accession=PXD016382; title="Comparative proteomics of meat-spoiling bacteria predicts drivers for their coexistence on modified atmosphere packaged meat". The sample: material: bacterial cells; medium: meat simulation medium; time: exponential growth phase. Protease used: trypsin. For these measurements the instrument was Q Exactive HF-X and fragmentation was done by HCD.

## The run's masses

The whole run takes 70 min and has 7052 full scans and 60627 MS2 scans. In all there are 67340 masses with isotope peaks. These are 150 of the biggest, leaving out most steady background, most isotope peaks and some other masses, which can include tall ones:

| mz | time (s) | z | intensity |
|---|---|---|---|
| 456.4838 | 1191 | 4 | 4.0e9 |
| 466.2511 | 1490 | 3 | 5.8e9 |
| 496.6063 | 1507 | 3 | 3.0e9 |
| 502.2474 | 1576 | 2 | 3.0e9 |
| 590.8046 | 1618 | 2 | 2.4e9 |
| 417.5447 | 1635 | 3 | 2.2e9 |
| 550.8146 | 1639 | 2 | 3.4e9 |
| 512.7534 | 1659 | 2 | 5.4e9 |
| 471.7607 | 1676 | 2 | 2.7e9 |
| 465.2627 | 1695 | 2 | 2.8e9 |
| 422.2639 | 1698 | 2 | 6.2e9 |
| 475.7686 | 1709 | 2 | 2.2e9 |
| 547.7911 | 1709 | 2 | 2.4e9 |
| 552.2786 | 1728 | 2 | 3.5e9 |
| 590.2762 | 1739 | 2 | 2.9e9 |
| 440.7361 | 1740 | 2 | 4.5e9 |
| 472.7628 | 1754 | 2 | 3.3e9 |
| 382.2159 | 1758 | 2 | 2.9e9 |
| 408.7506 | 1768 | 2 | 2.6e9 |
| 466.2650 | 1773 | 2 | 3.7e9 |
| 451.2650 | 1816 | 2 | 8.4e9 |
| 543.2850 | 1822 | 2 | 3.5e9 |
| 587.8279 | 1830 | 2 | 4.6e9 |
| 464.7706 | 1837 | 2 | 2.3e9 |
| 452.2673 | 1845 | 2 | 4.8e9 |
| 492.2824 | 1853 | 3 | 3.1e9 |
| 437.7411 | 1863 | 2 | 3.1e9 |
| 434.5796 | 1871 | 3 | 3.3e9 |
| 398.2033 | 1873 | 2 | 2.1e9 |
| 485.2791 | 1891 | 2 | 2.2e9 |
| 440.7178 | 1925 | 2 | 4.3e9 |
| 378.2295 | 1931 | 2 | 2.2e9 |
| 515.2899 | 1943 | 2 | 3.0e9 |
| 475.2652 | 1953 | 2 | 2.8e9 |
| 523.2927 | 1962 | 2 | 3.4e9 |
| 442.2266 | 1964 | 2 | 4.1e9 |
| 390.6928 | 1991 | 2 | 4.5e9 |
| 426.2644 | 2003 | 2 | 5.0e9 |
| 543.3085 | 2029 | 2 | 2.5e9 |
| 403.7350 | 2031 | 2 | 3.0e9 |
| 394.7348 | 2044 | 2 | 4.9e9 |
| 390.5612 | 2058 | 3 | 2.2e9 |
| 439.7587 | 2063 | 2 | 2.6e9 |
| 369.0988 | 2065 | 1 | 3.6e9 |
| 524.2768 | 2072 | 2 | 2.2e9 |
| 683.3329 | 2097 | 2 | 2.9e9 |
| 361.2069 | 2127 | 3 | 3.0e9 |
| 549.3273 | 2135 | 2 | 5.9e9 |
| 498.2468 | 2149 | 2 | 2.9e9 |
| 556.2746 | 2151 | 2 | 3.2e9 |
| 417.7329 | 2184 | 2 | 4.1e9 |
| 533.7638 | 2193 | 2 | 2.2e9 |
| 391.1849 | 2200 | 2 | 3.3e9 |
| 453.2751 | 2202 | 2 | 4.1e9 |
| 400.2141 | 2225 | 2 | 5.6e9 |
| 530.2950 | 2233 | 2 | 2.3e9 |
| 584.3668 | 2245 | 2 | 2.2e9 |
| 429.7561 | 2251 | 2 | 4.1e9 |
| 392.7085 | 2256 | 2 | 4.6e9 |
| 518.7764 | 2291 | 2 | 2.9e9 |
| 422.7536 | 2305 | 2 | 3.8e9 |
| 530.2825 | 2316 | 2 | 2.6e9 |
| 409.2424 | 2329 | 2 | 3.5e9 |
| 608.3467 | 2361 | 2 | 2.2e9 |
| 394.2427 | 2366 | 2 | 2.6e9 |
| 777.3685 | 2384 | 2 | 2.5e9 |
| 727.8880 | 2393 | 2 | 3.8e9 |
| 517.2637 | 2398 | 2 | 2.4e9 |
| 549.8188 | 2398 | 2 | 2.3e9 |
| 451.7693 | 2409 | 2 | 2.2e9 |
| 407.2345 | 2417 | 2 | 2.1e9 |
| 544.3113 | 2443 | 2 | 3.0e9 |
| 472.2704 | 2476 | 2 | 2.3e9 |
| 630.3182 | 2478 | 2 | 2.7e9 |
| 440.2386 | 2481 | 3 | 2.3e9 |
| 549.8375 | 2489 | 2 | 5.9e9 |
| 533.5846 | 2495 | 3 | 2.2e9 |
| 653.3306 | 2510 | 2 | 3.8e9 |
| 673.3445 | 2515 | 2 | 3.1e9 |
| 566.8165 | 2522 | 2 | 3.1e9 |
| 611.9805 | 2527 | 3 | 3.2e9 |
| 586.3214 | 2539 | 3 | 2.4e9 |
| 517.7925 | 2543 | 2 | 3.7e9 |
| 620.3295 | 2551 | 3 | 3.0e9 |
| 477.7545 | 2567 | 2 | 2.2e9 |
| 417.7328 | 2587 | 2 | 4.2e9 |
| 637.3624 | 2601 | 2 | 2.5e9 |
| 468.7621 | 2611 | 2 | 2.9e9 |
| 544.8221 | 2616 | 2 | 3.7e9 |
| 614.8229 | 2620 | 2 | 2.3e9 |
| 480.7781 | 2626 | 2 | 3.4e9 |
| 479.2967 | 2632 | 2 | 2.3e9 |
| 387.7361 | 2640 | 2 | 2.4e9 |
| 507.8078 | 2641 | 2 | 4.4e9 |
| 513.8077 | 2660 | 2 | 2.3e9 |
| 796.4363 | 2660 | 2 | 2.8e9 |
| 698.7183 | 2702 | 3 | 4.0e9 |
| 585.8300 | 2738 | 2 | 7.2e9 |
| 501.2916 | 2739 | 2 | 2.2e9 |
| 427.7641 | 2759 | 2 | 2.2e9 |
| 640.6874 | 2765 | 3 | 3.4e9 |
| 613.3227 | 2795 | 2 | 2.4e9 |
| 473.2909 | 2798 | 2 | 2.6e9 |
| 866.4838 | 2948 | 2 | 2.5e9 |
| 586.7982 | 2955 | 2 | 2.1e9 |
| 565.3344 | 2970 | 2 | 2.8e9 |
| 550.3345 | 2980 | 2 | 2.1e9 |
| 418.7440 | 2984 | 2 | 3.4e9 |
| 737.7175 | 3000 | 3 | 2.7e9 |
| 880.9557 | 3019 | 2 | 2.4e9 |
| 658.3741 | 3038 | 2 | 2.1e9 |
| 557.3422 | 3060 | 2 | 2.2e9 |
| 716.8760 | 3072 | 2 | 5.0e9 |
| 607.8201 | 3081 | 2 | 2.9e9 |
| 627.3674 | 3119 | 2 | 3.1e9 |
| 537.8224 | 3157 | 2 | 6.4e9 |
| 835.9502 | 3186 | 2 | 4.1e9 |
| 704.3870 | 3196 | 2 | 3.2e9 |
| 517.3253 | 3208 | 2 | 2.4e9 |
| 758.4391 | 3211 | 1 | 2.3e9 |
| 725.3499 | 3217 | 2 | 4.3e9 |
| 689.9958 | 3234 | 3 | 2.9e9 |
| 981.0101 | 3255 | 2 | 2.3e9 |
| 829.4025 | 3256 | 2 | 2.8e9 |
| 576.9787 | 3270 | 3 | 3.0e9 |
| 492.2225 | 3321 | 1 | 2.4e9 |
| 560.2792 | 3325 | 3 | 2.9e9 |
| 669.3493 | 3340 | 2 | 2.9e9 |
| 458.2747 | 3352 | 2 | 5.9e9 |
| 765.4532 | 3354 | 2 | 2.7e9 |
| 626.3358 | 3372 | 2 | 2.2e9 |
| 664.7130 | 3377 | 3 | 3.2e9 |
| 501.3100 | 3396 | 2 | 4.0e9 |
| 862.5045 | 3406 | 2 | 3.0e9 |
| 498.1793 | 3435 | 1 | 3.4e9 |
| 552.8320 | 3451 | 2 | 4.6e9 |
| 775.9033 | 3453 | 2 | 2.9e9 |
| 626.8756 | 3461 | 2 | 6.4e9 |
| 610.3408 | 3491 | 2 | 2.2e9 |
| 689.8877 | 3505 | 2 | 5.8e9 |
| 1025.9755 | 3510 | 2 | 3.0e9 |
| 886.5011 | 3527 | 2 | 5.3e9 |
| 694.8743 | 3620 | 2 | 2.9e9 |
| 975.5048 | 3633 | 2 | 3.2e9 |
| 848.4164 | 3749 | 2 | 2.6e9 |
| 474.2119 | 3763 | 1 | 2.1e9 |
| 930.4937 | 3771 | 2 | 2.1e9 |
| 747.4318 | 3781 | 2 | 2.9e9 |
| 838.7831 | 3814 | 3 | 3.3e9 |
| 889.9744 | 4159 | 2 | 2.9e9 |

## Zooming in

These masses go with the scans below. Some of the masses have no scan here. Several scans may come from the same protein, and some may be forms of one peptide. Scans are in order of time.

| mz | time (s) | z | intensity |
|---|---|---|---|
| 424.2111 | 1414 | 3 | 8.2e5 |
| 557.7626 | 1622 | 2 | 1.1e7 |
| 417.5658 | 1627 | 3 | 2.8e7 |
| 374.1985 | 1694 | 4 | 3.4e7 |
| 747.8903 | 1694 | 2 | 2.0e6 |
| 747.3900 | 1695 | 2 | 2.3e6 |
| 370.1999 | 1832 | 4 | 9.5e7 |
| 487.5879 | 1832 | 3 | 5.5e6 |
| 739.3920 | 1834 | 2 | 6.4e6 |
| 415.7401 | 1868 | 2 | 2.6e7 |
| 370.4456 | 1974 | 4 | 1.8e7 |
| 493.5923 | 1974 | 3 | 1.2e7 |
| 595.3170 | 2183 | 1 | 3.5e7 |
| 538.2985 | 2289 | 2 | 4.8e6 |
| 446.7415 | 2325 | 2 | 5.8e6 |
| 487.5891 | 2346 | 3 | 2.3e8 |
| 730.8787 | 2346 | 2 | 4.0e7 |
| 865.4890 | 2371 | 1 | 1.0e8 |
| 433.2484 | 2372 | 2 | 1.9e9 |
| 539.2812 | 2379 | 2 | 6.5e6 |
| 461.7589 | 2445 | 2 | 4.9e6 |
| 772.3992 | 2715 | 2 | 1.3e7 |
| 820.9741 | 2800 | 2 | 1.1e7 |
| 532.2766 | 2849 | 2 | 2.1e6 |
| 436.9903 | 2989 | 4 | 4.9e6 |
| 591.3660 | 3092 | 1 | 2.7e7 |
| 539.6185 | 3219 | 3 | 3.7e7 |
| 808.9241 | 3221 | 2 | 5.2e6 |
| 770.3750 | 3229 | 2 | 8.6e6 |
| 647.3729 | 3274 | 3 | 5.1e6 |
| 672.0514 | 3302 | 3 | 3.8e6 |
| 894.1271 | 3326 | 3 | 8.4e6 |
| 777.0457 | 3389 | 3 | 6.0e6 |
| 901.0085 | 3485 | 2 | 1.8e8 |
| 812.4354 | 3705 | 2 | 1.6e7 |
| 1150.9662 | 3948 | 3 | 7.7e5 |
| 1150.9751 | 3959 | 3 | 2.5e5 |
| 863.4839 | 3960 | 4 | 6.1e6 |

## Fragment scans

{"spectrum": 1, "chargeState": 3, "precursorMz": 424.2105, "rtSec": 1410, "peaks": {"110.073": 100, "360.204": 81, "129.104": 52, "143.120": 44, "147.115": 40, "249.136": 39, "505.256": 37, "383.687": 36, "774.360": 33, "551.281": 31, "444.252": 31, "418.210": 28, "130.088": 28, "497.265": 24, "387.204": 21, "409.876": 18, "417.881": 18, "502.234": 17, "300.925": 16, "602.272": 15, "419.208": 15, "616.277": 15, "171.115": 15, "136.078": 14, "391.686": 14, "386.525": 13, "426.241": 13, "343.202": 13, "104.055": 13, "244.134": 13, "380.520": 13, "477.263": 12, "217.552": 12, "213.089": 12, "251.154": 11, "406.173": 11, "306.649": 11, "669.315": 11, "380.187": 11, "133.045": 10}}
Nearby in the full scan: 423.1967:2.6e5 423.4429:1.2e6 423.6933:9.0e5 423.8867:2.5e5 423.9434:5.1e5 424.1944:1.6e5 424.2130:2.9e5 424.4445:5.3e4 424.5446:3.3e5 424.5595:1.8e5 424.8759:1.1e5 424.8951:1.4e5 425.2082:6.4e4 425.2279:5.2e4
ID: [+43.0058]-RAYAPGDHGAGR
Est. probability: 65%
Fragment assignments: 360.204 y4 | 497.265 y5 | 249.136 y5++ | 306.649 y6++ | 669.315 y7 | 383.687 y8++ | 419.208 y9++ | 136.078 b2++ | 505.256 b4 | 774.360 b7 | 477.263 a4 | 418.210 p-H2O+++ | 110.073 imm(H)

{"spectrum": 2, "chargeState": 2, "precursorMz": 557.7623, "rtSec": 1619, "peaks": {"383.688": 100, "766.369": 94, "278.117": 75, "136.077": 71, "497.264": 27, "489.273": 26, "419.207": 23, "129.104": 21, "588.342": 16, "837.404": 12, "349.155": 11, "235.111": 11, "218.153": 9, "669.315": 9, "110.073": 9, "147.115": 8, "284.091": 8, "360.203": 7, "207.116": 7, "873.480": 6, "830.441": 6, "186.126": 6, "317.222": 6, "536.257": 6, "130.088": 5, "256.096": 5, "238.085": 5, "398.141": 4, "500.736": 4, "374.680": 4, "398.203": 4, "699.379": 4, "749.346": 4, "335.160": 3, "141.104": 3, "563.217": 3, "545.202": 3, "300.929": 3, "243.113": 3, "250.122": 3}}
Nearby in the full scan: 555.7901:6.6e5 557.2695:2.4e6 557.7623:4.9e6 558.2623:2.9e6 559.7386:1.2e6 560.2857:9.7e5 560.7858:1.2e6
ID: [+43.0058]-AYAPGDHGAGR
Est. probability: 80%
Fragment assignments: 360.203 y4 | 497.264 y5 | 669.315 y7 | 335.160 y7++ | 766.369 y8 | 383.688 y8++ | 837.404 y9 | 419.207 y9++ | 500.736 y10++ | 278.117 b2 | 349.155 b3 | 749.346 y8-NH3 | 374.680 y8-H2O++ | 250.122 a2 | 207.116 internal-YA-CO | 235.111 internal-YA | 110.073 imm(H) | 136.077 imm(Y)

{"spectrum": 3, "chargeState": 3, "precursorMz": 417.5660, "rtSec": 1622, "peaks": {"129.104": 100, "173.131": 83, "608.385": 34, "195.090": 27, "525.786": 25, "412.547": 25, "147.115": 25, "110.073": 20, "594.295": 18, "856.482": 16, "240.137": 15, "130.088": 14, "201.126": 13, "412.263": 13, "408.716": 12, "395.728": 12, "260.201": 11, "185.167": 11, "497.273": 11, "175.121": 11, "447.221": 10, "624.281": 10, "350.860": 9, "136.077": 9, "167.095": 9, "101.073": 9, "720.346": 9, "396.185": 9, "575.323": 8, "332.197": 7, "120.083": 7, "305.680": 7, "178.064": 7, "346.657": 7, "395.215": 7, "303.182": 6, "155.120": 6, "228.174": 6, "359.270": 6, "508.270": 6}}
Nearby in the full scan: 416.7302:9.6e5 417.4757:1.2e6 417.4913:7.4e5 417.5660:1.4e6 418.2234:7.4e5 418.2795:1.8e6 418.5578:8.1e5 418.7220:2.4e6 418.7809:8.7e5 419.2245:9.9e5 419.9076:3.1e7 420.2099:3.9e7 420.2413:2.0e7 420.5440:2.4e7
ID: TVGHMQTHVLK
Est. probability: 99%
Fragment assignments: 147.115 y1 | 260.201 y2 | 359.270 y3 | 856.482 y7 | 497.273 y8++ | 525.786 y9++ | 350.860 y9+++ | 575.323 y10++ | 201.126 b2 | 129.104 y1-H2O | 130.088 y1-NH3 | 240.137 b3-H2O | 173.131 a2 | 101.073 imm(Q) | 110.073 imm(H)

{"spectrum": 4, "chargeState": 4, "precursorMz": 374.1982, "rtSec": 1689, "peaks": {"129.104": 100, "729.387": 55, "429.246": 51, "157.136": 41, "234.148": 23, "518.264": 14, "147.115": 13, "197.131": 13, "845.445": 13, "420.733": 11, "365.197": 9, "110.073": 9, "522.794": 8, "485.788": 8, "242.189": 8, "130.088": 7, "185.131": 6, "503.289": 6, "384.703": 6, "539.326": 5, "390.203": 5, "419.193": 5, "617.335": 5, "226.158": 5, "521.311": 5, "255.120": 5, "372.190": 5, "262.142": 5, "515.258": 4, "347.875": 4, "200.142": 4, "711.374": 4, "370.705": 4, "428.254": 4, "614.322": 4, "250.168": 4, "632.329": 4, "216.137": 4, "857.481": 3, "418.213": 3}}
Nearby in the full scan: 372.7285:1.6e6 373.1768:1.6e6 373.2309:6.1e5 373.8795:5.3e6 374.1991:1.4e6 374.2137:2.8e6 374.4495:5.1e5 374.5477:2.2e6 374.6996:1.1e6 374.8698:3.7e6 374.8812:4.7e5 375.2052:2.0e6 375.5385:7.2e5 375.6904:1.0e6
ID: QLVNHGHIM[+15.9949]VDSK
Est. probability: 90%
Fragment assignments: 147.115 y1 | 234.148 y2 | 418.213 y11+++ | 129.104 y1-H2O | 130.088 y1-NH3 | 216.137 y2-H2O | 384.703 b7-H2O++ | 515.258 b9-NH3++ | 110.073 imm(H)

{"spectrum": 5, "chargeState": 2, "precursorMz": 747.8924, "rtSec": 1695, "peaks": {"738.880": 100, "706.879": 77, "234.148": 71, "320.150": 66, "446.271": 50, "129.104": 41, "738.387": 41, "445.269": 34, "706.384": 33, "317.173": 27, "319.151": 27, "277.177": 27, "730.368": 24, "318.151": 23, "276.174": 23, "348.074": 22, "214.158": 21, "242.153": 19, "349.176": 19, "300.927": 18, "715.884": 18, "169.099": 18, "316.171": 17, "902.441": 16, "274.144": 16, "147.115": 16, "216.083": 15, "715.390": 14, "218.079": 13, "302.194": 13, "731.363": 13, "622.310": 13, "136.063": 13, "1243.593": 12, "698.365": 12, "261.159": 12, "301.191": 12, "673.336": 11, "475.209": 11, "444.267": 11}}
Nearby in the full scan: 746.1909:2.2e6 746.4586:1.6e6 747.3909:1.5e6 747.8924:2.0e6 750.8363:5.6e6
ID: QLVNHGHIM[+15.9949]VDSK selected as M+1
Est. probability: 75%
Fragment assignments: 147.115 y1 | 234.148 y2 | 349.176 y3 | 242.153 b2 | 129.104 y1-H2O | 316.171 b6-H2O++ | 622.310 b11-NH3++ | 214.158 a2 | 715.390 p-CH4SO++ | 738.387 p-H2O++ | 738.880 p-NH3++

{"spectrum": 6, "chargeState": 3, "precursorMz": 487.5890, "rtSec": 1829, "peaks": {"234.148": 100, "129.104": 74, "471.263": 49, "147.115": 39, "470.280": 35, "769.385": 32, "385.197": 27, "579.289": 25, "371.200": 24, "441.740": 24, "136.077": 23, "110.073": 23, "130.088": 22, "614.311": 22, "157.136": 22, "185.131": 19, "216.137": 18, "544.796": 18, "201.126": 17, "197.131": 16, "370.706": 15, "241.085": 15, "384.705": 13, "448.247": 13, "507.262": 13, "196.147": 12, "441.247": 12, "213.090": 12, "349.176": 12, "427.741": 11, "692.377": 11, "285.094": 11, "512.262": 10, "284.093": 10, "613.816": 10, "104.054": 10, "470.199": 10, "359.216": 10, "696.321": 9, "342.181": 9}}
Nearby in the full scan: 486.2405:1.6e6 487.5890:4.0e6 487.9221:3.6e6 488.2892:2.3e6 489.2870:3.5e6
ID: [-17.0265]-QLVNHGHIMVDSK
Est. probability: 99%
Fragment assignments: 147.115 y1 | 234.148 y2 | 349.176 y3 | 448.247 y4 | 579.289 y5 | 692.377 y6 | 512.262 y9++ | 769.385 b7 | 385.197 b7++ | 441.740 b8++ | 507.262 b9++ | 614.311 b11++ | 129.104 y1-H2O | 130.088 y1-NH3 | 216.137 y2-H2O | 197.131 a2 | 104.054 imm(M) | 110.073 imm(H)

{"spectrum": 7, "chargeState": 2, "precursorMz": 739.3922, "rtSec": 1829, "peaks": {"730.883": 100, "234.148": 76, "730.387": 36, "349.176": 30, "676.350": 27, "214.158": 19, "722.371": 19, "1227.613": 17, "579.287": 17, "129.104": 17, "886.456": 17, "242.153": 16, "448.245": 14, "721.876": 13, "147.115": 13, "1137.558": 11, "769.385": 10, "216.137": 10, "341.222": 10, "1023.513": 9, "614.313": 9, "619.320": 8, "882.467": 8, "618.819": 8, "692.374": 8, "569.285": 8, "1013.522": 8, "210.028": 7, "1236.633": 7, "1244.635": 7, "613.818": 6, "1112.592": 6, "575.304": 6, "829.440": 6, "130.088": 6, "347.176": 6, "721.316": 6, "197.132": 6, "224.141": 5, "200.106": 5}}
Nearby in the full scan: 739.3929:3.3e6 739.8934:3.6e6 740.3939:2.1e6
Against scan 6, this peptide measures about 17.02 Da heavier. Recurring here: scan 6's y1, y2, y3, y4, y5 and y6.
ID: QLVNHGHIMVDSK
Est. probability: 99%
Fragment assignments: 147.115 y1 | 234.148 y2 | 349.176 y3 | 448.245 y4 | 579.287 y5 | 692.374 y6 | 829.440 y7 | 886.456 y8 | 1023.513 y9 | 1137.558 y10 | 569.285 y10++ | 1236.633 y11 | 618.819 y11++ | 242.153 b2 | 341.222 b3 | 1244.635 b11 | 129.104 y1-H2O | 130.088 y1-NH3 | 216.137 y2-H2O | 224.141 b2-H2O | 575.304 b5-NH3 | 769.385 b7-NH3 | 882.467 b8-NH3 | 1227.613 b11-NH3 | 613.818 b11-H2O++ | 614.313 b11-NH3++ | 214.158 a2 | 730.387 p-H2O++ | 730.883 p-NH3++ | 619.320 y11++ iso1

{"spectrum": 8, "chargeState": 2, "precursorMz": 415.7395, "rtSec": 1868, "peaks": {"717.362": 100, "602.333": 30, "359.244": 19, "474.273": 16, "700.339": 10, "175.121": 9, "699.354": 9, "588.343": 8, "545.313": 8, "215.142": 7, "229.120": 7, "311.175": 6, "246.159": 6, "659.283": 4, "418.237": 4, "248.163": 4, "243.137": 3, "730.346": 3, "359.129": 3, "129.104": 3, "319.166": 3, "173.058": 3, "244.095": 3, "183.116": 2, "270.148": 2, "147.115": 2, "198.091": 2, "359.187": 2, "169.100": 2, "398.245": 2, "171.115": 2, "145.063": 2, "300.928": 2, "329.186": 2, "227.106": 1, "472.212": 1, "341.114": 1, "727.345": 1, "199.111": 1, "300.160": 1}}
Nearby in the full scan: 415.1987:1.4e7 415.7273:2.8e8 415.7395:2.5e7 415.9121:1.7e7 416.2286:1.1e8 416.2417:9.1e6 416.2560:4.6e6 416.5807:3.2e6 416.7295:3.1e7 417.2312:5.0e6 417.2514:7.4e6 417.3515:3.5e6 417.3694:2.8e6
ID: LEAVVGDK
Est. probability: 90%
Fragment assignments: 147.115 y1 | 319.166 y3 | 418.237 y4 | 588.343 y6 | 243.137 b2 | 129.104 y1-H2O | 215.142 a2
Likely interfering peptide: LNGADIAR [z=2] - 175.121 y1 | 246.159 y2 | 359.244 y3 | 474.273 y4 | 545.313 y5 | 602.333 y6

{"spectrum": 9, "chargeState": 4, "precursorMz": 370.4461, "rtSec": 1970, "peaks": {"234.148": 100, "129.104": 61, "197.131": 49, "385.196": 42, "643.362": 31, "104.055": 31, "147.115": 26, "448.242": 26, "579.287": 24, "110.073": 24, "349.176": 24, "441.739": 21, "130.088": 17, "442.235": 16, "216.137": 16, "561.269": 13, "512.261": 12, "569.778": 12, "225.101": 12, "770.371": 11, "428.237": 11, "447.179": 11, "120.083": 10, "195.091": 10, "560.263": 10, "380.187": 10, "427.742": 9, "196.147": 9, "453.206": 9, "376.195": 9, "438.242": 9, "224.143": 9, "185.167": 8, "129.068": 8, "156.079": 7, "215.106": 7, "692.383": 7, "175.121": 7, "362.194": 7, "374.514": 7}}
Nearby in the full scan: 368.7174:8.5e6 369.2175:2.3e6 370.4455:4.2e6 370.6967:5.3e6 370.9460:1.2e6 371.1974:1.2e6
Relative to scan 7, this peptide measures about 0.99 Da heavier. Shared peaks include scan 7's y1, y2, y3, y4 and y5. Moved by the same mass, divided by the ion's charge: scan 7's y10++ to 569.778.
ID: QLVN[+0.9840]HGHIMVDSK
Est. probability: 98%
Fragment assignments: 147.115 y1 | 234.148 y2 | 349.176 y3 | 448.242 y4 | 579.287 y5 | 512.261 y9++ | 569.778 y10++ | 380.187 y10+++ | 129.104 y1-H2O | 130.088 y1-NH3 | 216.137 y2-H2O | 224.143 b2-H2O | 438.242 b4-H2O | 770.371 b7-NH3 | 385.196 b7-H2O++ | 441.739 b8-H2O++ | 442.235 b8-NH3++ | 195.091 internal-HG | 215.106 internal-VN[+0.9840] | 447.179 internal-N[+0.9840]HGH | 104.055 imm(M) | 110.073 imm(H)

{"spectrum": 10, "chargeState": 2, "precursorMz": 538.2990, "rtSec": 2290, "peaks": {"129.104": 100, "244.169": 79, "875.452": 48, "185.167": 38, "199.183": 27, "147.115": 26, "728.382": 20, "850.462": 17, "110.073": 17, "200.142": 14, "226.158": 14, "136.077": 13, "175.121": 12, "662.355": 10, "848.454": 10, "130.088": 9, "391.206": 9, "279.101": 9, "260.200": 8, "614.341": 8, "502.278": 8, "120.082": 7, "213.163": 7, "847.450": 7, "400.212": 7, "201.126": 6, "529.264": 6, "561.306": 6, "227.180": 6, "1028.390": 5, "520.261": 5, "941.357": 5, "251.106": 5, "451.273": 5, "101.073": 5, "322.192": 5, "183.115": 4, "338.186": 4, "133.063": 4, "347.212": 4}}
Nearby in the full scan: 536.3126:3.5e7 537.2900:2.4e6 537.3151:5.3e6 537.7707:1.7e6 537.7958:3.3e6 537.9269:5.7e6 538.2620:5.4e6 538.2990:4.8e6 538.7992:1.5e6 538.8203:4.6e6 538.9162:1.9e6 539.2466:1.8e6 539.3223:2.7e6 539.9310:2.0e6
ID: AKFNYLYR selected as M+1
Est. probability: 99%
Fragment assignments: 175.121 y1 | 338.186 y2 | 451.273 y3 | 614.341 y4 | 728.382 y5 | 875.452 y6 | 502.278 y7++ | 200.142 b2 | 347.212 b3 | 183.115 b2-NH3 | 391.206 internal-NYL | 120.082 imm(F) | 136.077 imm(Y)

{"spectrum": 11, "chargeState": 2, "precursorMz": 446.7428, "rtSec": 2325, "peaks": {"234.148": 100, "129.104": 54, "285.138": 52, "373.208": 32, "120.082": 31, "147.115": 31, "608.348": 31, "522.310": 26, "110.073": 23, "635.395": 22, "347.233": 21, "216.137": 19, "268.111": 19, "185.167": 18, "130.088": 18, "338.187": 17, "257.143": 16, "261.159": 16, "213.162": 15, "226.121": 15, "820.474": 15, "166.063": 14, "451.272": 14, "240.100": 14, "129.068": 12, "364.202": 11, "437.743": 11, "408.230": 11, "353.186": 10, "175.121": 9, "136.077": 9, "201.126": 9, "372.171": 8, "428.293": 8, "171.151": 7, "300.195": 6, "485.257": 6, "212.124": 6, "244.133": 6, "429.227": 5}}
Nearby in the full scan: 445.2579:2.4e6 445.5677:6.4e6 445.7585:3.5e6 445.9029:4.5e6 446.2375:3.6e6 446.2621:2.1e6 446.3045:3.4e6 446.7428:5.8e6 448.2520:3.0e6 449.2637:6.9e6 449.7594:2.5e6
ID: FHSLFNK
Est. probability: 99%
Fragment assignments: 147.115 y1 | 261.159 y2 | 408.230 y3 | 608.348 y5 | 373.208 y6++ | 285.138 b2 | 372.171 b3 | 485.257 b4 | 129.104 y1-H2O | 130.088 y1-NH3 | 244.133 y2-NH3 | 364.202 y6-H2O++ | 257.143 a2 | 338.187 internal-HSL | 110.073 imm(H) | 120.082 imm(F)

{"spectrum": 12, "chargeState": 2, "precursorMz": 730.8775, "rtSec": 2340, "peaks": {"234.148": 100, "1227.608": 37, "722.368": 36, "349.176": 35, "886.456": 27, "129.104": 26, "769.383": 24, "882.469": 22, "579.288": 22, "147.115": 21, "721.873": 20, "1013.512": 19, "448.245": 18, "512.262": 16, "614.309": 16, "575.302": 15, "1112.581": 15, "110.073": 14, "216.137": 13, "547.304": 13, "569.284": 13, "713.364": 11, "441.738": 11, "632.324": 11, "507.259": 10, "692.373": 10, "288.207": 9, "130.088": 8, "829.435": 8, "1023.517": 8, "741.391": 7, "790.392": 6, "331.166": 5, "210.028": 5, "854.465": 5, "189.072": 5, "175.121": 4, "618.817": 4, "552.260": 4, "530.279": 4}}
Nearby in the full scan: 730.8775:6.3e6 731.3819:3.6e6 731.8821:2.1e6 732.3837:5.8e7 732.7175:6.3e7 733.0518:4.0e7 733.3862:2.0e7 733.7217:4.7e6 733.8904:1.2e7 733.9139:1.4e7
The same neutral mass as scan 6, at another charge, but 9 min later. Recurring here: that scan's b11++, y1, y2, y3, y4, y5, y6 and y9++.
ID: [-17.0265]-QLVNHGHIMVDSK
Est. probability: 99%
Fragment assignments: 147.115 y1 | 234.148 y2 | 349.176 y3 | 448.245 y4 | 579.288 y5 | 692.373 y6 | 829.435 y7 | 886.456 y8 | 1023.517 y9 | 512.262 y9++ | 569.284 y10++ | 618.817 y11++ | 575.302 b5 | 632.324 b6 | 769.383 b7 | 882.469 b8 | 441.738 b8++ | 1013.512 b9 | 507.259 b9++ | 1112.581 b10 | 1227.608 b11 | 614.309 b11++ | 129.104 y1-H2O | 130.088 y1-NH3 | 216.137 y2-H2O | 331.166 y3-H2O | 547.304 a5 | 741.391 a7 | 721.873 p-H2O++ | 722.368 p-NH3++ | 110.073 imm(H)

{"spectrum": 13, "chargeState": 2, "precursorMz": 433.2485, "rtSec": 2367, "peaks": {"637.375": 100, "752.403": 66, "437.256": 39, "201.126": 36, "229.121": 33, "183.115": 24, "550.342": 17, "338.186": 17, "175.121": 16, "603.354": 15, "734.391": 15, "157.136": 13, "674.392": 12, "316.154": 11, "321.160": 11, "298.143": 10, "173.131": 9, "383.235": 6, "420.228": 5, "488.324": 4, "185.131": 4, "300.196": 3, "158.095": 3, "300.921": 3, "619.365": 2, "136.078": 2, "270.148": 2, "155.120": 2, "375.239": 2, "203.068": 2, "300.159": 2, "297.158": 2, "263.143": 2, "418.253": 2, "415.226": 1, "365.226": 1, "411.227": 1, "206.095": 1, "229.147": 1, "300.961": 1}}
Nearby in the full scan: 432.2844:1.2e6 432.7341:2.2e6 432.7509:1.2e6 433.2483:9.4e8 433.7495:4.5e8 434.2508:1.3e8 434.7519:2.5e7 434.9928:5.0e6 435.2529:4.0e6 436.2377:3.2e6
ID: LDSLVYR
Est. probability: 99%
Fragment assignments: 175.121 y1 | 338.186 y2 | 437.256 y3 | 550.342 y4 | 637.375 y5 | 752.403 y6 | 229.121 b2 | 316.154 b3 | 158.095 y1-NH3 | 321.160 y2-NH3 | 420.228 y3-NH3 | 619.365 y5-H2O | 734.391 y6-H2O | 298.143 b3-H2O | 411.227 b4-H2O | 201.126 a2 | 203.068 internal-DS | 263.143 internal-VY | 300.196 internal-SLV | 415.226 internal-DSLV | 136.078 imm(Y)

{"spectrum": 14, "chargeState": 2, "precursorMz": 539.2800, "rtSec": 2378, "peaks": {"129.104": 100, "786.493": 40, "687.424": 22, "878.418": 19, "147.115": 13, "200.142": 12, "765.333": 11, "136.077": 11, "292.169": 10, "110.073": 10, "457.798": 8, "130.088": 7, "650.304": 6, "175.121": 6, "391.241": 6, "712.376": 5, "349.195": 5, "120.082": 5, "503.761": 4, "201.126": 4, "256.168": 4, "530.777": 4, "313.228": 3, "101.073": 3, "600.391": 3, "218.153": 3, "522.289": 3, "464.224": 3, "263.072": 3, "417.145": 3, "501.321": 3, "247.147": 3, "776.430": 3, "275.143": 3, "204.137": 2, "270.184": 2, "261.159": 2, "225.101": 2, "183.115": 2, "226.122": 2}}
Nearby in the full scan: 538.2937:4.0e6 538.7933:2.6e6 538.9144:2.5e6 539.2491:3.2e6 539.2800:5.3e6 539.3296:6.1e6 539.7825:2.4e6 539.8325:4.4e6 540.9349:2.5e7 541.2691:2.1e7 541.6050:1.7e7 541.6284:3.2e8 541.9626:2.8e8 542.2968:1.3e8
ID: AKIDWDMAK
Est. probability: 99%
Fragment assignments: 147.115 y1 | 218.153 y2 | 349.195 y3 | 464.224 y4 | 650.304 y5 | 765.333 y6 | 878.418 y7 | 503.761 y8++ | 200.142 b2 | 313.228 b3 | 129.104 y1-H2O | 130.088 y1-NH3 | 201.126 y2-NH3 | 183.115 b2-NH3 | 417.145 internal-DWD
Likely interfering peptide: YKVSVNLVR [z=2] - 175.121 y1 | 292.169 b2 | 391.241 b3 | 501.321 y4 | 600.391 y5 | 687.424 y6 | 786.493 y7

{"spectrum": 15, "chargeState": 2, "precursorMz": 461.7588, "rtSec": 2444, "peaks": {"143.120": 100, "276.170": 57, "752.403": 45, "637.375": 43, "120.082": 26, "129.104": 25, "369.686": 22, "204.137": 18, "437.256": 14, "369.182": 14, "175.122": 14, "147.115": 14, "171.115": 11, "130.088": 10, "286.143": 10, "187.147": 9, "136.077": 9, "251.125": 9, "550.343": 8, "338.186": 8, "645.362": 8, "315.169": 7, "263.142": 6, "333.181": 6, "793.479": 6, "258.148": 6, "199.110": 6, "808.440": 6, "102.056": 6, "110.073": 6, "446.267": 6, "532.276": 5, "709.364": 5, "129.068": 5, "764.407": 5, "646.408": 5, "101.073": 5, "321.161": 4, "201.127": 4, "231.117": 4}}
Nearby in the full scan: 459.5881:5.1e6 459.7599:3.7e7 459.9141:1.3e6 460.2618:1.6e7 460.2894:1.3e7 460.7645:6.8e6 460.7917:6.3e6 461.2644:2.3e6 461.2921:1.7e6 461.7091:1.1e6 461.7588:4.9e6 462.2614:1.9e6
Compared with scan 13, this peptide measures about 57.02 Da heavier. Recurring here: that scan's y1, y2, y3, y4, y5 and y6. Shifted by that mass: scan 13's b2 to 286.143.
ID: [+57.0215]-LDSLVYR
Est. probability: 85%
Fragment assignments: 175.122 y1 | 338.186 y2 | 437.256 y3 | 550.343 y4 | 637.375 y5 | 752.403 y6 | 171.115 b1 | 286.143 b2 | 321.161 y2-NH3 | 143.120 a1 | 258.148 a2 | 201.127 internal-SL | 263.142 internal-VY | 136.077 imm(Y)

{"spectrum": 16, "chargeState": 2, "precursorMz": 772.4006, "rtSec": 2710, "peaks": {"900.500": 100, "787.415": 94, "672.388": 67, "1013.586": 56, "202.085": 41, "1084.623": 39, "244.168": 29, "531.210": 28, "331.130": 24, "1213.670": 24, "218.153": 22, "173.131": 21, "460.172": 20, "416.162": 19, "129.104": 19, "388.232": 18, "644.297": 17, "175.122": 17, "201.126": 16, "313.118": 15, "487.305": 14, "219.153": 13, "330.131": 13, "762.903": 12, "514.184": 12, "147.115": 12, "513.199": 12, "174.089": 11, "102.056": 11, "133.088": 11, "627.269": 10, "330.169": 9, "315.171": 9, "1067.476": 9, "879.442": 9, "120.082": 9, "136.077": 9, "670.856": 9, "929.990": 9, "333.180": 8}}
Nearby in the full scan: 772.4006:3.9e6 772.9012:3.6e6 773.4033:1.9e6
ID: NSEEALLDGQVNVR
Est. probability: 99%
Fragment assignments: 175.122 y1 | 388.232 y3 | 487.305 y4 | 672.388 y6 | 787.415 y7 | 900.500 y8 | 1013.586 y9 | 1084.623 y10 | 1213.670 y11 | 202.085 b2 | 331.130 b3 | 460.172 b4 | 531.210 b5 | 644.297 b6 | 313.118 b3-H2O | 513.199 b5-H2O | 514.184 b5-NH3 | 627.269 b6-NH3 | 174.089 a2 | 330.131 internal-EEA | 102.056 imm(E)

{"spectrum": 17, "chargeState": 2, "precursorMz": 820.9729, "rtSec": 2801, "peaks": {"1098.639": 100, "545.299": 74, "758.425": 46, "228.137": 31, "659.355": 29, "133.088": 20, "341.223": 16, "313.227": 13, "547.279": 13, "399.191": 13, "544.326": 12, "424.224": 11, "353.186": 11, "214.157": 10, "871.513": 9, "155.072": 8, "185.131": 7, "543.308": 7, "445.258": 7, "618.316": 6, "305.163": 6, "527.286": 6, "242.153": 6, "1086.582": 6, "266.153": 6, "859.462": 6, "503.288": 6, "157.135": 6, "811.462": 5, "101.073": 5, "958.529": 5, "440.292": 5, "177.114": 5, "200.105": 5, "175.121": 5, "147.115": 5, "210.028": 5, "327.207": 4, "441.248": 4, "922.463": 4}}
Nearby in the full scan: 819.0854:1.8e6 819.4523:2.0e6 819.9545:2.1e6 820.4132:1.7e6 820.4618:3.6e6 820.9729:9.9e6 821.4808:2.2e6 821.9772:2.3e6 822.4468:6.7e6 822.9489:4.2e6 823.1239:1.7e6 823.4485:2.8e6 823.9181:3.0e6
ID: QIQAIQVIQN[+0.9840]NIEK selected as M+1
Est. probability: 50%
Fragment assignments: 147.115 y1 | 503.288 y4 | 618.316 y5 | 859.462 y7 | 958.529 y8 | 1086.582 y9 | 242.153 b2 | 441.248 b4 | 353.186 b3-NH3 | 424.224 b4-NH3 | 101.073 a1 | 214.157 a2 | 811.462 p-H2O++

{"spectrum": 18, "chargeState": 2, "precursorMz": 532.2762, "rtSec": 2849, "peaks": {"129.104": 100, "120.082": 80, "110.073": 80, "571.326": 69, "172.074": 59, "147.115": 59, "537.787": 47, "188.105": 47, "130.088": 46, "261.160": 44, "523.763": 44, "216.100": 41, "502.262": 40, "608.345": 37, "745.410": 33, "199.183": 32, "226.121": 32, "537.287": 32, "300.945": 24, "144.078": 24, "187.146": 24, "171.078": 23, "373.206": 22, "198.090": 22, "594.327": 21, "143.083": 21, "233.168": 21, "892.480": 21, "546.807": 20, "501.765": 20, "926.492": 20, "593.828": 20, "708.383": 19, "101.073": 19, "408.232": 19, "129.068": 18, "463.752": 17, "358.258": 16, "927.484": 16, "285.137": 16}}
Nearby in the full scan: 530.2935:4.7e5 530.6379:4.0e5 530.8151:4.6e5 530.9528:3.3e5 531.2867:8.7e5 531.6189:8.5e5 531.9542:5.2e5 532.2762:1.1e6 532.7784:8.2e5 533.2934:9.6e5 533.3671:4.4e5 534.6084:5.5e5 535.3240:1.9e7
Relative to scan 11, this peptide measures about 171.07 Da heavier. Recurring here: that scan's y1, y2, y3, y5 and y6++.
ID: [+43.0058]-QFHSLFNK
Est. probability: 85%
Fragment assignments: 147.115 y1 | 261.160 y2 | 408.232 y3 | 608.345 y5 | 745.410 y6 | 373.206 y6++ | 892.480 y7 | 172.074 b1 | 129.104 y1-H2O | 130.088 y1-NH3 | 144.078 a1 | 523.763 p-NH3++ | 285.137 internal-FH | 101.073 imm(Q) | 110.073 imm(H) | 120.082 imm(F)

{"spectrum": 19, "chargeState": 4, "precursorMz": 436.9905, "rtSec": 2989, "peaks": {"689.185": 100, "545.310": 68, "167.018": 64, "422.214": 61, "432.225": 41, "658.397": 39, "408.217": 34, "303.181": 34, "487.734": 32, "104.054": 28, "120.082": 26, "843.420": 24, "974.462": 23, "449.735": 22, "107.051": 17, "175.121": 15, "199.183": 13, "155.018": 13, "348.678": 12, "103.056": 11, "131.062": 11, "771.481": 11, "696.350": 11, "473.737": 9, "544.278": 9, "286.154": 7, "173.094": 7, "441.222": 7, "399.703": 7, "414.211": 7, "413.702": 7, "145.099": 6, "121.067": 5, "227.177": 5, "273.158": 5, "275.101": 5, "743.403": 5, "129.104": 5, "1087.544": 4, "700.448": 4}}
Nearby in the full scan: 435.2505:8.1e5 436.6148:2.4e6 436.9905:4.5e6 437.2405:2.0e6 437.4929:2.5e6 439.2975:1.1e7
ID: KGTHGTNFMILLEQR
Est. probability: 99%
Fragment assignments: 175.121 y1 | 303.181 y2 | 432.225 y3 | 545.310 y4 | 273.158 y4++ | 658.397 y5 | 771.481 y6 | 696.350 b7 | 348.678 b7++ | 843.420 b8 | 422.214 b8++ | 974.462 b9 | 487.734 b9++ | 1087.544 b10 | 544.278 b10++ | 286.154 y2-NH3 | 414.211 y3-H2O | 413.702 b8-NH3++ | 199.183 internal-IL-CO | 227.177 internal-IL | 104.054 imm(M) | 120.082 imm(F)

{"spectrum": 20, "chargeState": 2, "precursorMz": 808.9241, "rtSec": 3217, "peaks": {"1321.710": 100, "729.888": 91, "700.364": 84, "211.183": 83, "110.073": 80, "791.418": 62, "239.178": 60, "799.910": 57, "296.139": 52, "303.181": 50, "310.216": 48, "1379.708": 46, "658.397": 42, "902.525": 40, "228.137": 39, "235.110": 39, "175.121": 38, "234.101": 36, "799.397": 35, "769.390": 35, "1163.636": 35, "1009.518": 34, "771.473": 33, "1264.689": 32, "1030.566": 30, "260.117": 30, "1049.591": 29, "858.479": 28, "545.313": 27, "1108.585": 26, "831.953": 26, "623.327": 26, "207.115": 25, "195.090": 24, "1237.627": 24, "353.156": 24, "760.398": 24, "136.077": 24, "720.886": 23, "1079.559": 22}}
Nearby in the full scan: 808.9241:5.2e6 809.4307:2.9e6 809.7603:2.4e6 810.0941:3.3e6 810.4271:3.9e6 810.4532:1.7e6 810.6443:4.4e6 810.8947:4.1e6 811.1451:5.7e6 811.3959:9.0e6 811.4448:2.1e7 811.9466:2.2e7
Against scan 19, this peptide measures about 128.10 Da lighter. Recurring here: that scan's y1, y2, y4 and y5.
ID: GTHGTNFMILLEQR
Est. probability: 99%
Fragment assignments: 175.121 y1 | 303.181 y2 | 545.313 y4 | 658.397 y5 | 902.525 y7 | 1049.591 y8 | 1163.636 y9 | 1264.689 y10 | 1321.710 y11 | 729.888 y12++ | 296.139 b3 | 720.886 y12-H2O++ | 195.090 internal-HG | 110.073 imm(H)

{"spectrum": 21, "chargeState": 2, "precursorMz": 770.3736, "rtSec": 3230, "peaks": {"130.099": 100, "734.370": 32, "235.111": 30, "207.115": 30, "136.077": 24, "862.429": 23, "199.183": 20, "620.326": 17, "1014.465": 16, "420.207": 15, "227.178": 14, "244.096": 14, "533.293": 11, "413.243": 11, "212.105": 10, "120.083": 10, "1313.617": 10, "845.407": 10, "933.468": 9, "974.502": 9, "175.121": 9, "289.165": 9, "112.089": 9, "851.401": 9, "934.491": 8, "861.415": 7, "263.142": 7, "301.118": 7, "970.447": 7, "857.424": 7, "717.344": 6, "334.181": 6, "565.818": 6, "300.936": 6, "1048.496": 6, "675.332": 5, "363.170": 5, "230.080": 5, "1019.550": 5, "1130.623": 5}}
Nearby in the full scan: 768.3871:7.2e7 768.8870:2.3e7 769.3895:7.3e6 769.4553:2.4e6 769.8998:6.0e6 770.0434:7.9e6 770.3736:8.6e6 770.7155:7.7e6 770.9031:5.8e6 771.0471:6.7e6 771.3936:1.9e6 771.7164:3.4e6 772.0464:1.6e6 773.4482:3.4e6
ID: no peptide assigned

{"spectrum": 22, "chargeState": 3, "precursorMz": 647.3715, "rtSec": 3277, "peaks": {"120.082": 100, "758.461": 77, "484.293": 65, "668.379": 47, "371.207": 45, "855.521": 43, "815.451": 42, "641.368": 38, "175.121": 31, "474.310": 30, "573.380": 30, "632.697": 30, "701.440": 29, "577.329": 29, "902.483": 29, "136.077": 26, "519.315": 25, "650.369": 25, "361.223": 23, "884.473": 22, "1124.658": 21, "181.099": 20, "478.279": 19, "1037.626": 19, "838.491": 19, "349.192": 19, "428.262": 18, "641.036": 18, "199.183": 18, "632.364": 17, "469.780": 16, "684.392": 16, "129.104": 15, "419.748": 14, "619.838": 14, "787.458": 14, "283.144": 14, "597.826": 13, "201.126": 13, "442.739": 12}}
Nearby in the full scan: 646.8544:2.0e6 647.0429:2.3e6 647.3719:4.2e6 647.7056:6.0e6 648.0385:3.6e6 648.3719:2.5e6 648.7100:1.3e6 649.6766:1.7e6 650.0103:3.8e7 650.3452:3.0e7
ID: no confident match

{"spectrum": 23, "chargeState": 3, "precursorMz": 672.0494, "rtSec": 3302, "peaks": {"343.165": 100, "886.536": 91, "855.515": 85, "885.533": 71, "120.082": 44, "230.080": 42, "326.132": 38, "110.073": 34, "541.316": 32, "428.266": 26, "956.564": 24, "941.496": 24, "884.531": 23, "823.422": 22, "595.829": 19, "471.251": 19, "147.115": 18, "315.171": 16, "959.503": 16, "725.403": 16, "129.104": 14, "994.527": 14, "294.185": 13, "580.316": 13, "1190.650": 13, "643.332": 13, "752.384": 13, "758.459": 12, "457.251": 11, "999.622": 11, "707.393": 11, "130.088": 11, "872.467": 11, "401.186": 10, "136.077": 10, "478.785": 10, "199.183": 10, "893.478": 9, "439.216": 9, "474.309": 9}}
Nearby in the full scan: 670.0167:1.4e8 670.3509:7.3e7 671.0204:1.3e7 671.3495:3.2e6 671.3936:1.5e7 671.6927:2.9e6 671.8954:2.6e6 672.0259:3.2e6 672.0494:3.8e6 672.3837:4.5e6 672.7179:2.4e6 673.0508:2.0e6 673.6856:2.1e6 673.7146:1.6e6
ID: [+57.0215]-RVDIPSFSVTPGQVISVR
Est. probability: 20%
Other possibilities: RVD[+57.0215]IPSFSVTPGQVISVR, 10%
Too few site-determining ions to place the modification firmly.
Fragment assignments for the first candidate: 474.309 y4 | 758.459 y7 | 855.515 y8 | 956.564 y9 | 478.785 y9++ | 541.316 b4 | 725.403 b6 | 872.467 b7 | 959.503 b8 | 580.316 b10++ | 707.393 b6-H2O | 941.496 b8-H2O | 471.251 b8-H2O++ | 120.082 imm(F)

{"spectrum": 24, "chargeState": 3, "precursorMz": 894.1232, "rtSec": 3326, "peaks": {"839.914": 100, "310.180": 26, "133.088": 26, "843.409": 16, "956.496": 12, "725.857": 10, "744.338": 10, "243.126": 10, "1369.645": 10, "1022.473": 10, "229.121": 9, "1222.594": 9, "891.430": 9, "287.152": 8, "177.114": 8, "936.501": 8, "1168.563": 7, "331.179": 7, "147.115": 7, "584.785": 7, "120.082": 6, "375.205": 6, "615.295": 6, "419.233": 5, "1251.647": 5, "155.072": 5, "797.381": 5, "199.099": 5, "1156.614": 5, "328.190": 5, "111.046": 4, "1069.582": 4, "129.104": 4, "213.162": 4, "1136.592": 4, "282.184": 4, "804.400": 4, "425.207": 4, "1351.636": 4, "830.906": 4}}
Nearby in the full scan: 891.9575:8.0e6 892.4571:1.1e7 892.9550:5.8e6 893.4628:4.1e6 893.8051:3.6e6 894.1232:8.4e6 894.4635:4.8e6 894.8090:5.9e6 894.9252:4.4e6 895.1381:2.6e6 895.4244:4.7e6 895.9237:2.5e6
ID: LPEREELDADINESLIVEYYNR
Est. probability: 90%
Fragment assignments: 615.295 y4 | 744.338 y5 | 843.409 y6 | 956.496 y7 | 1069.582 y8 | 1156.614 y9 | 1168.563 b10 | 584.785 b10++ | 797.381 b14-H2O++

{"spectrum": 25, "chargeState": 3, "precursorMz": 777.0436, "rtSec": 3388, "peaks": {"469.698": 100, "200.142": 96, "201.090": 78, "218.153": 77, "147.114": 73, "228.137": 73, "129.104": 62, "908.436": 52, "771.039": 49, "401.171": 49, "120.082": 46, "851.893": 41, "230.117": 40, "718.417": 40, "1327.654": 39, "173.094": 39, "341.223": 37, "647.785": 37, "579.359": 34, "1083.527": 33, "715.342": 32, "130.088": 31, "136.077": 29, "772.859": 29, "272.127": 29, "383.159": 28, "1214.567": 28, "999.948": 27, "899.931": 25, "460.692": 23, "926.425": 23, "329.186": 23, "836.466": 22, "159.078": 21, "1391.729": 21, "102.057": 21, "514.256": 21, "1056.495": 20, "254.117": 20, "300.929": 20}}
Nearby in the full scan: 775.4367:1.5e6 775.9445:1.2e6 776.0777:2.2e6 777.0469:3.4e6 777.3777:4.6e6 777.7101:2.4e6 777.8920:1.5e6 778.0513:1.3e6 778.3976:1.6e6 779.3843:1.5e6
ID: not identified

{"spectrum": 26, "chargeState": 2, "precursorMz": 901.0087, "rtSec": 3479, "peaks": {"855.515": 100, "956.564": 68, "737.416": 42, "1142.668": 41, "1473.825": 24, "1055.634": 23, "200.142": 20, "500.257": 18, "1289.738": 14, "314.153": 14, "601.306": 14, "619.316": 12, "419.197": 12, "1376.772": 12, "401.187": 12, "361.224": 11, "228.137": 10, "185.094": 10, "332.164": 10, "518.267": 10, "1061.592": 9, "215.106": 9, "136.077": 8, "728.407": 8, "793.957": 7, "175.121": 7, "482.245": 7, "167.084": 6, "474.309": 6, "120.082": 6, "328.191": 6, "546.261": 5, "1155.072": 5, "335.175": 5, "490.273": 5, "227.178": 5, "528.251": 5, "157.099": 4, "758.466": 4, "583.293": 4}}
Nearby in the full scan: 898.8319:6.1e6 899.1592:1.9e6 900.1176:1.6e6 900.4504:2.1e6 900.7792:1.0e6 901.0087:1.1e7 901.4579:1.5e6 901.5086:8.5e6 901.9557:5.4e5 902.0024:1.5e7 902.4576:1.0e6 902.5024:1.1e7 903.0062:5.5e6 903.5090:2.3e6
ID: VDIPSFSVTPGQVISVR
Est. probability: 99%
Fragment assignments: 175.121 y1 | 361.224 y3 | 474.309 y4 | 758.466 y7 | 855.515 y8 | 956.564 y9 | 1055.634 y10 | 1142.668 y11 | 1289.738 y12 | 1376.772 y13 | 1473.825 y14 | 737.416 y14++ | 793.957 y15++ | 215.106 b2 | 328.191 b3 | 728.407 y14-H2O++ | 157.099 internal-PS-CO | 167.084 internal-PS-H2O | 185.094 internal-PS | 200.142 internal-QV-CO | 228.137 internal-QV | 314.153 internal-PSF-H2O | 332.164 internal-PSF | 419.197 internal-PSFS | 518.267 internal-PSFSV | 619.316 internal-PSFSVT | 120.082 imm(F)

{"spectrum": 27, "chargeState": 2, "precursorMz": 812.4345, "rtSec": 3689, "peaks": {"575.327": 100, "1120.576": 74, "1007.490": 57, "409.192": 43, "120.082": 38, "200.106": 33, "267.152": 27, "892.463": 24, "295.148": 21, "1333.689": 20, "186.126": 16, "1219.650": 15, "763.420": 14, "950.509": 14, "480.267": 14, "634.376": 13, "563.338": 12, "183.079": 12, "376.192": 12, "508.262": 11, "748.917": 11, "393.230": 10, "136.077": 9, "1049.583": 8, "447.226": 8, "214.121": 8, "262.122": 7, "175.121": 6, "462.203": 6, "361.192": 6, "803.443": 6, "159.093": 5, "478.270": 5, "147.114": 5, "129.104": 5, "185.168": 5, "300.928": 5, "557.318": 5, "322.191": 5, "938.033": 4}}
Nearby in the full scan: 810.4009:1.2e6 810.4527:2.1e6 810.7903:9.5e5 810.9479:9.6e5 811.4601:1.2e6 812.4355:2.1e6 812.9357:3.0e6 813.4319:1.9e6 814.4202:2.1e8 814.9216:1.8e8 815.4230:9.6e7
ID: AQFDLVFLDPPYAK
Est. probability: 99%
Fragment assignments: 147.114 y1 | 478.270 y4 | 575.327 y5 | 803.443 y7 | 950.509 y8 | 1049.583 y9 | 200.106 b2 | 462.203 b4 | 129.104 y1-H2O | 183.079 b2-NH3 | 376.192 internal-FDL | 120.082 imm(F) | 136.077 imm(Y)

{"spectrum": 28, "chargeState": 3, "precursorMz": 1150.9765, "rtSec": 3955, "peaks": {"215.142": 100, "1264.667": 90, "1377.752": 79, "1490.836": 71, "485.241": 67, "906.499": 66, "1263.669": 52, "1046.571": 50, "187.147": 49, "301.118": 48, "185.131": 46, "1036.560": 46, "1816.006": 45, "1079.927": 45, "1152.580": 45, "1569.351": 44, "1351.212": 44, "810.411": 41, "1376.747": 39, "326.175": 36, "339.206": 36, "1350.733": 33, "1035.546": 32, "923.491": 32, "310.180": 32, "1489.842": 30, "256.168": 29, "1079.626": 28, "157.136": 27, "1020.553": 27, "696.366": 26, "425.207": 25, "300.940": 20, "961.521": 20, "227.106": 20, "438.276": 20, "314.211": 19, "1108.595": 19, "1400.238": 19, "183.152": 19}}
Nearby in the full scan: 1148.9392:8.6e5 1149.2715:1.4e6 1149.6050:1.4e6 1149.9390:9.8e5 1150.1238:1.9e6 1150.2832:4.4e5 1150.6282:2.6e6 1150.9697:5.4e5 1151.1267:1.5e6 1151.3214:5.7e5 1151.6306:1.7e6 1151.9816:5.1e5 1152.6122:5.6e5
ID: TIVPIQVAVESVVGHPQFVSFDAEKLEGSLVR
Est. probability: 60%
Fragment assignments: 961.521 y17++ | 1350.733 y25++ | 1400.238 y26++ | 1569.351 y29++ | 1046.571 y29+++ | 215.142 b2 | 314.211 b3 | 187.147 a2

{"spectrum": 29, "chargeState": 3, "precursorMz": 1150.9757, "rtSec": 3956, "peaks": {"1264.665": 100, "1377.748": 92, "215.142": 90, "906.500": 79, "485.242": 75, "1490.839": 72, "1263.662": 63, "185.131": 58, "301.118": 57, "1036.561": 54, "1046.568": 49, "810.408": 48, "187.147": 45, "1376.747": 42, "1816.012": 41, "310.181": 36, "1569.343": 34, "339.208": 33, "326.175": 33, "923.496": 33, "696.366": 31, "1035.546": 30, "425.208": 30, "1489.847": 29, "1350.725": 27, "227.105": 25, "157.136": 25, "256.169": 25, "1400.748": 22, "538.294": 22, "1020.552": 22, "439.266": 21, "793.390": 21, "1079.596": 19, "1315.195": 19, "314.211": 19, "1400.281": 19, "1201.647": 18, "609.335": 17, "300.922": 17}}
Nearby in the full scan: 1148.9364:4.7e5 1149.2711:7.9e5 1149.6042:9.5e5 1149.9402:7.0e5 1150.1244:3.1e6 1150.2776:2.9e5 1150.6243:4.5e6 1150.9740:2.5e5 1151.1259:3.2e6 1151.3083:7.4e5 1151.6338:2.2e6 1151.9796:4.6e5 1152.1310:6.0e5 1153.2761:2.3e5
ID: TIVPIQVAVESVVGHPQFVSFDAEKLEGSLVR
Est. probability: 60%
Fragment assignments: 1315.195 y24++ | 1350.725 y25++ | 1400.281 y26++ | 1569.343 y29++ | 1046.568 y29+++ | 1079.596 y30+++ | 215.142 b2 | 314.211 b3 | 187.147 a2

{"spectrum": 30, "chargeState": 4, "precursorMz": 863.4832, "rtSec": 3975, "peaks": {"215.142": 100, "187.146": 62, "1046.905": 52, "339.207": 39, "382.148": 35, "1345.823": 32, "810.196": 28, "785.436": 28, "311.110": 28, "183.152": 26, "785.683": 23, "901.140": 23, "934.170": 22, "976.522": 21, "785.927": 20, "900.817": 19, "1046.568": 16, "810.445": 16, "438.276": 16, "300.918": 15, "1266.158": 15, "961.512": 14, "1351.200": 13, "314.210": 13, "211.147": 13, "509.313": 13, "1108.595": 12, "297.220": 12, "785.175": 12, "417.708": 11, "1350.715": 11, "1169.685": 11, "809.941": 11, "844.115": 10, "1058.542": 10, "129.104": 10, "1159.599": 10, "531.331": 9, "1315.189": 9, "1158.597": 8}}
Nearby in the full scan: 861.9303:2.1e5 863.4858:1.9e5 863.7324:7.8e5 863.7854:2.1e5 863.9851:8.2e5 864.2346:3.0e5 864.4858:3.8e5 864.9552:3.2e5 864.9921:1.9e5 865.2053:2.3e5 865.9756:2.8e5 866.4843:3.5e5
ID: TIVPIQVAVESVVGHPQFVSFDAEKLEGSLVR
Est. probability: 90%
Fragment assignments: 531.331 y5 | 961.512 y17++ | 1058.542 y19++ | 844.115 y23+++ | 1315.189 y24++ | 1350.715 y25++ | 900.817 y25+++ | 976.522 y27+++ | 1046.568 y29+++ | 785.175 y29++++ | 809.941 y30++++ | 215.142 b2 | 314.210 b3 | 187.146 a2 | 339.207 internal-PIQ | 438.276 internal-VPIQ | 509.313 internal-PIQVA | 810.196 y30++++ iso1 | 810.445 y30++++ iso2 | 1046.905 y29+++ iso1

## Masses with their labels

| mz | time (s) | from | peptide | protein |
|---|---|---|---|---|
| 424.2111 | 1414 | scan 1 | [+43.0058]-RAYAPGDHGAGR (uncertain) | rpsD, if the peptide is right |
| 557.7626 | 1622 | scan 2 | [+43.0058]-AYAPGDHGAGR (uncertain) | rpsD, if the peptide is right |
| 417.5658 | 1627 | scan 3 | TVGHMQTHVLK | YaaL family protein (A0AB35G1Z0) |
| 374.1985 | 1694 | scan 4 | QLVNHGHIM[+15.9949]VDSK | rpsD |
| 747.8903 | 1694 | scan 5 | QLVNHGHIM[+15.9949]VDSK selected as M+1 (uncertain) | rpsD, if the peptide is right |
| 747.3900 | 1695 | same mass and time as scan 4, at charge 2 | QLVNHGHIM[+15.9949]VDSK | rpsD |
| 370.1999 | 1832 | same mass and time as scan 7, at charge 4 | QLVNHGHIMVDSK | rpsD |
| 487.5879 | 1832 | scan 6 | [-17.0265]-QLVNHGHIMVDSK | rpsD |
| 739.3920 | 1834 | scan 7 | QLVNHGHIMVDSK | rpsD |
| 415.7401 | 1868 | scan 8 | LEAVVGDK | a variant or close relative of rsmD |
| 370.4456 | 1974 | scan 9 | QLVN[+0.9840]HGHIMVDSK | rpsD |
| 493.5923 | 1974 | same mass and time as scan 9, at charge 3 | QLVN[+0.9840]HGHIMVDSK | rpsD |
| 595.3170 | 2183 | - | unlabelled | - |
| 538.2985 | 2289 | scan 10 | AKFNYLYR selected as M+1 | YaaL family protein (A0AB35G1Z0) |
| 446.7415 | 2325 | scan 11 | FHSLFNK | rpsD |
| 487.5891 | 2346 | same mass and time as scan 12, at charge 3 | [-17.0265]-QLVNHGHIMVDSK | rpsD |
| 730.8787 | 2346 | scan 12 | [-17.0265]-QLVNHGHIMVDSK | rpsD |
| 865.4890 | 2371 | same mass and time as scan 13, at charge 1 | LDSLVYR | rpsD |
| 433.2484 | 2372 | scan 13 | LDSLVYR | rpsD |
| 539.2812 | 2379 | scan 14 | AKIDWDMAK | YaaL family protein (A0AB35G1Z0) |
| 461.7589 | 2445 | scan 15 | [+57.0215]-LDSLVYR | rpsD |
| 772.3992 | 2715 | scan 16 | NSEEALLDGQVNVR | YaaL family protein (A0AB35G1Z0) |
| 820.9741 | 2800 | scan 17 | QIQAIQVIQN[+0.9840]NIEK selected as M+1 (uncertain) | rsmD, if the peptide is right |
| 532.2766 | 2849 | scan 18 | [+43.0058]-QFHSLFNK | rpsD |
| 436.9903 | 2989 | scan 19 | KGTHGTNFMILLEQR | rpsD |
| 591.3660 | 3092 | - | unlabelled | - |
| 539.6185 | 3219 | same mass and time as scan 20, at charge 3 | GTHGTNFMILLEQR | rpsD |
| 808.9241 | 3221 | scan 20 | GTHGTNFMILLEQR | rpsD |
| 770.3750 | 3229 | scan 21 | unlabelled | - |
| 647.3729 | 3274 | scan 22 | unlabelled | - |
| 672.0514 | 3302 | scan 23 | [+57.0215]-RVDIPSFSVTPGQVISVR (only a guess) | rpsD, if the peptide is right |
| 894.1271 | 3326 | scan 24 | LPEREELDADINESLIVEYYNR | rpsD |
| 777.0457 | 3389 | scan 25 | unlabelled | - |
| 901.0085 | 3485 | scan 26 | VDIPSFSVTPGQVISVR | rpsD |
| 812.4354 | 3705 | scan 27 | AQFDLVFLDPPYAK | rsmD |
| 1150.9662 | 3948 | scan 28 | TIVPIQVAVESVVGHPQFVSFDAEKLEGSLVR (uncertain) | rpsD, if the peptide is right |
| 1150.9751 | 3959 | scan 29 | TIVPIQVAVESVVGHPQFVSFDAEKLEGSLVR (uncertain) | rpsD, if the peptide is right |
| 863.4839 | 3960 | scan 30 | TIVPIQVAVESVVGHPQFVSFDAEKLEGSLVR | rpsD |

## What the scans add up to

- Scans 3, 10, 14 and 16: 4 peptides of YaaL family protein (KII88_08760, A0AB35G1Z0). These scans cover residues 25-47, 58-65 and 72-82 of its 88 residues.
- Scans 4, 6, 7, 9, 11, 12, 13, 15, 18, 19, 20, 24, 26 and 30: 9 peptides of Small ribosomal subunit protein uS4 (rpsD, A0AB35G0T1). These scans cover residues 67-74, 80-101, 113-125, 127-143 and 148-201 of its 203 residues. Scans 1, 2, 5, 23, 28 and 29 may belong here too.
- Scans 8 and 27: 2 peptides of 16S rRNA (Guanine(966)-N(2))-methyltransferase RsmD (rsmD, A0AB35G0E1) or of its close relatives. Scan 17 may belong here too.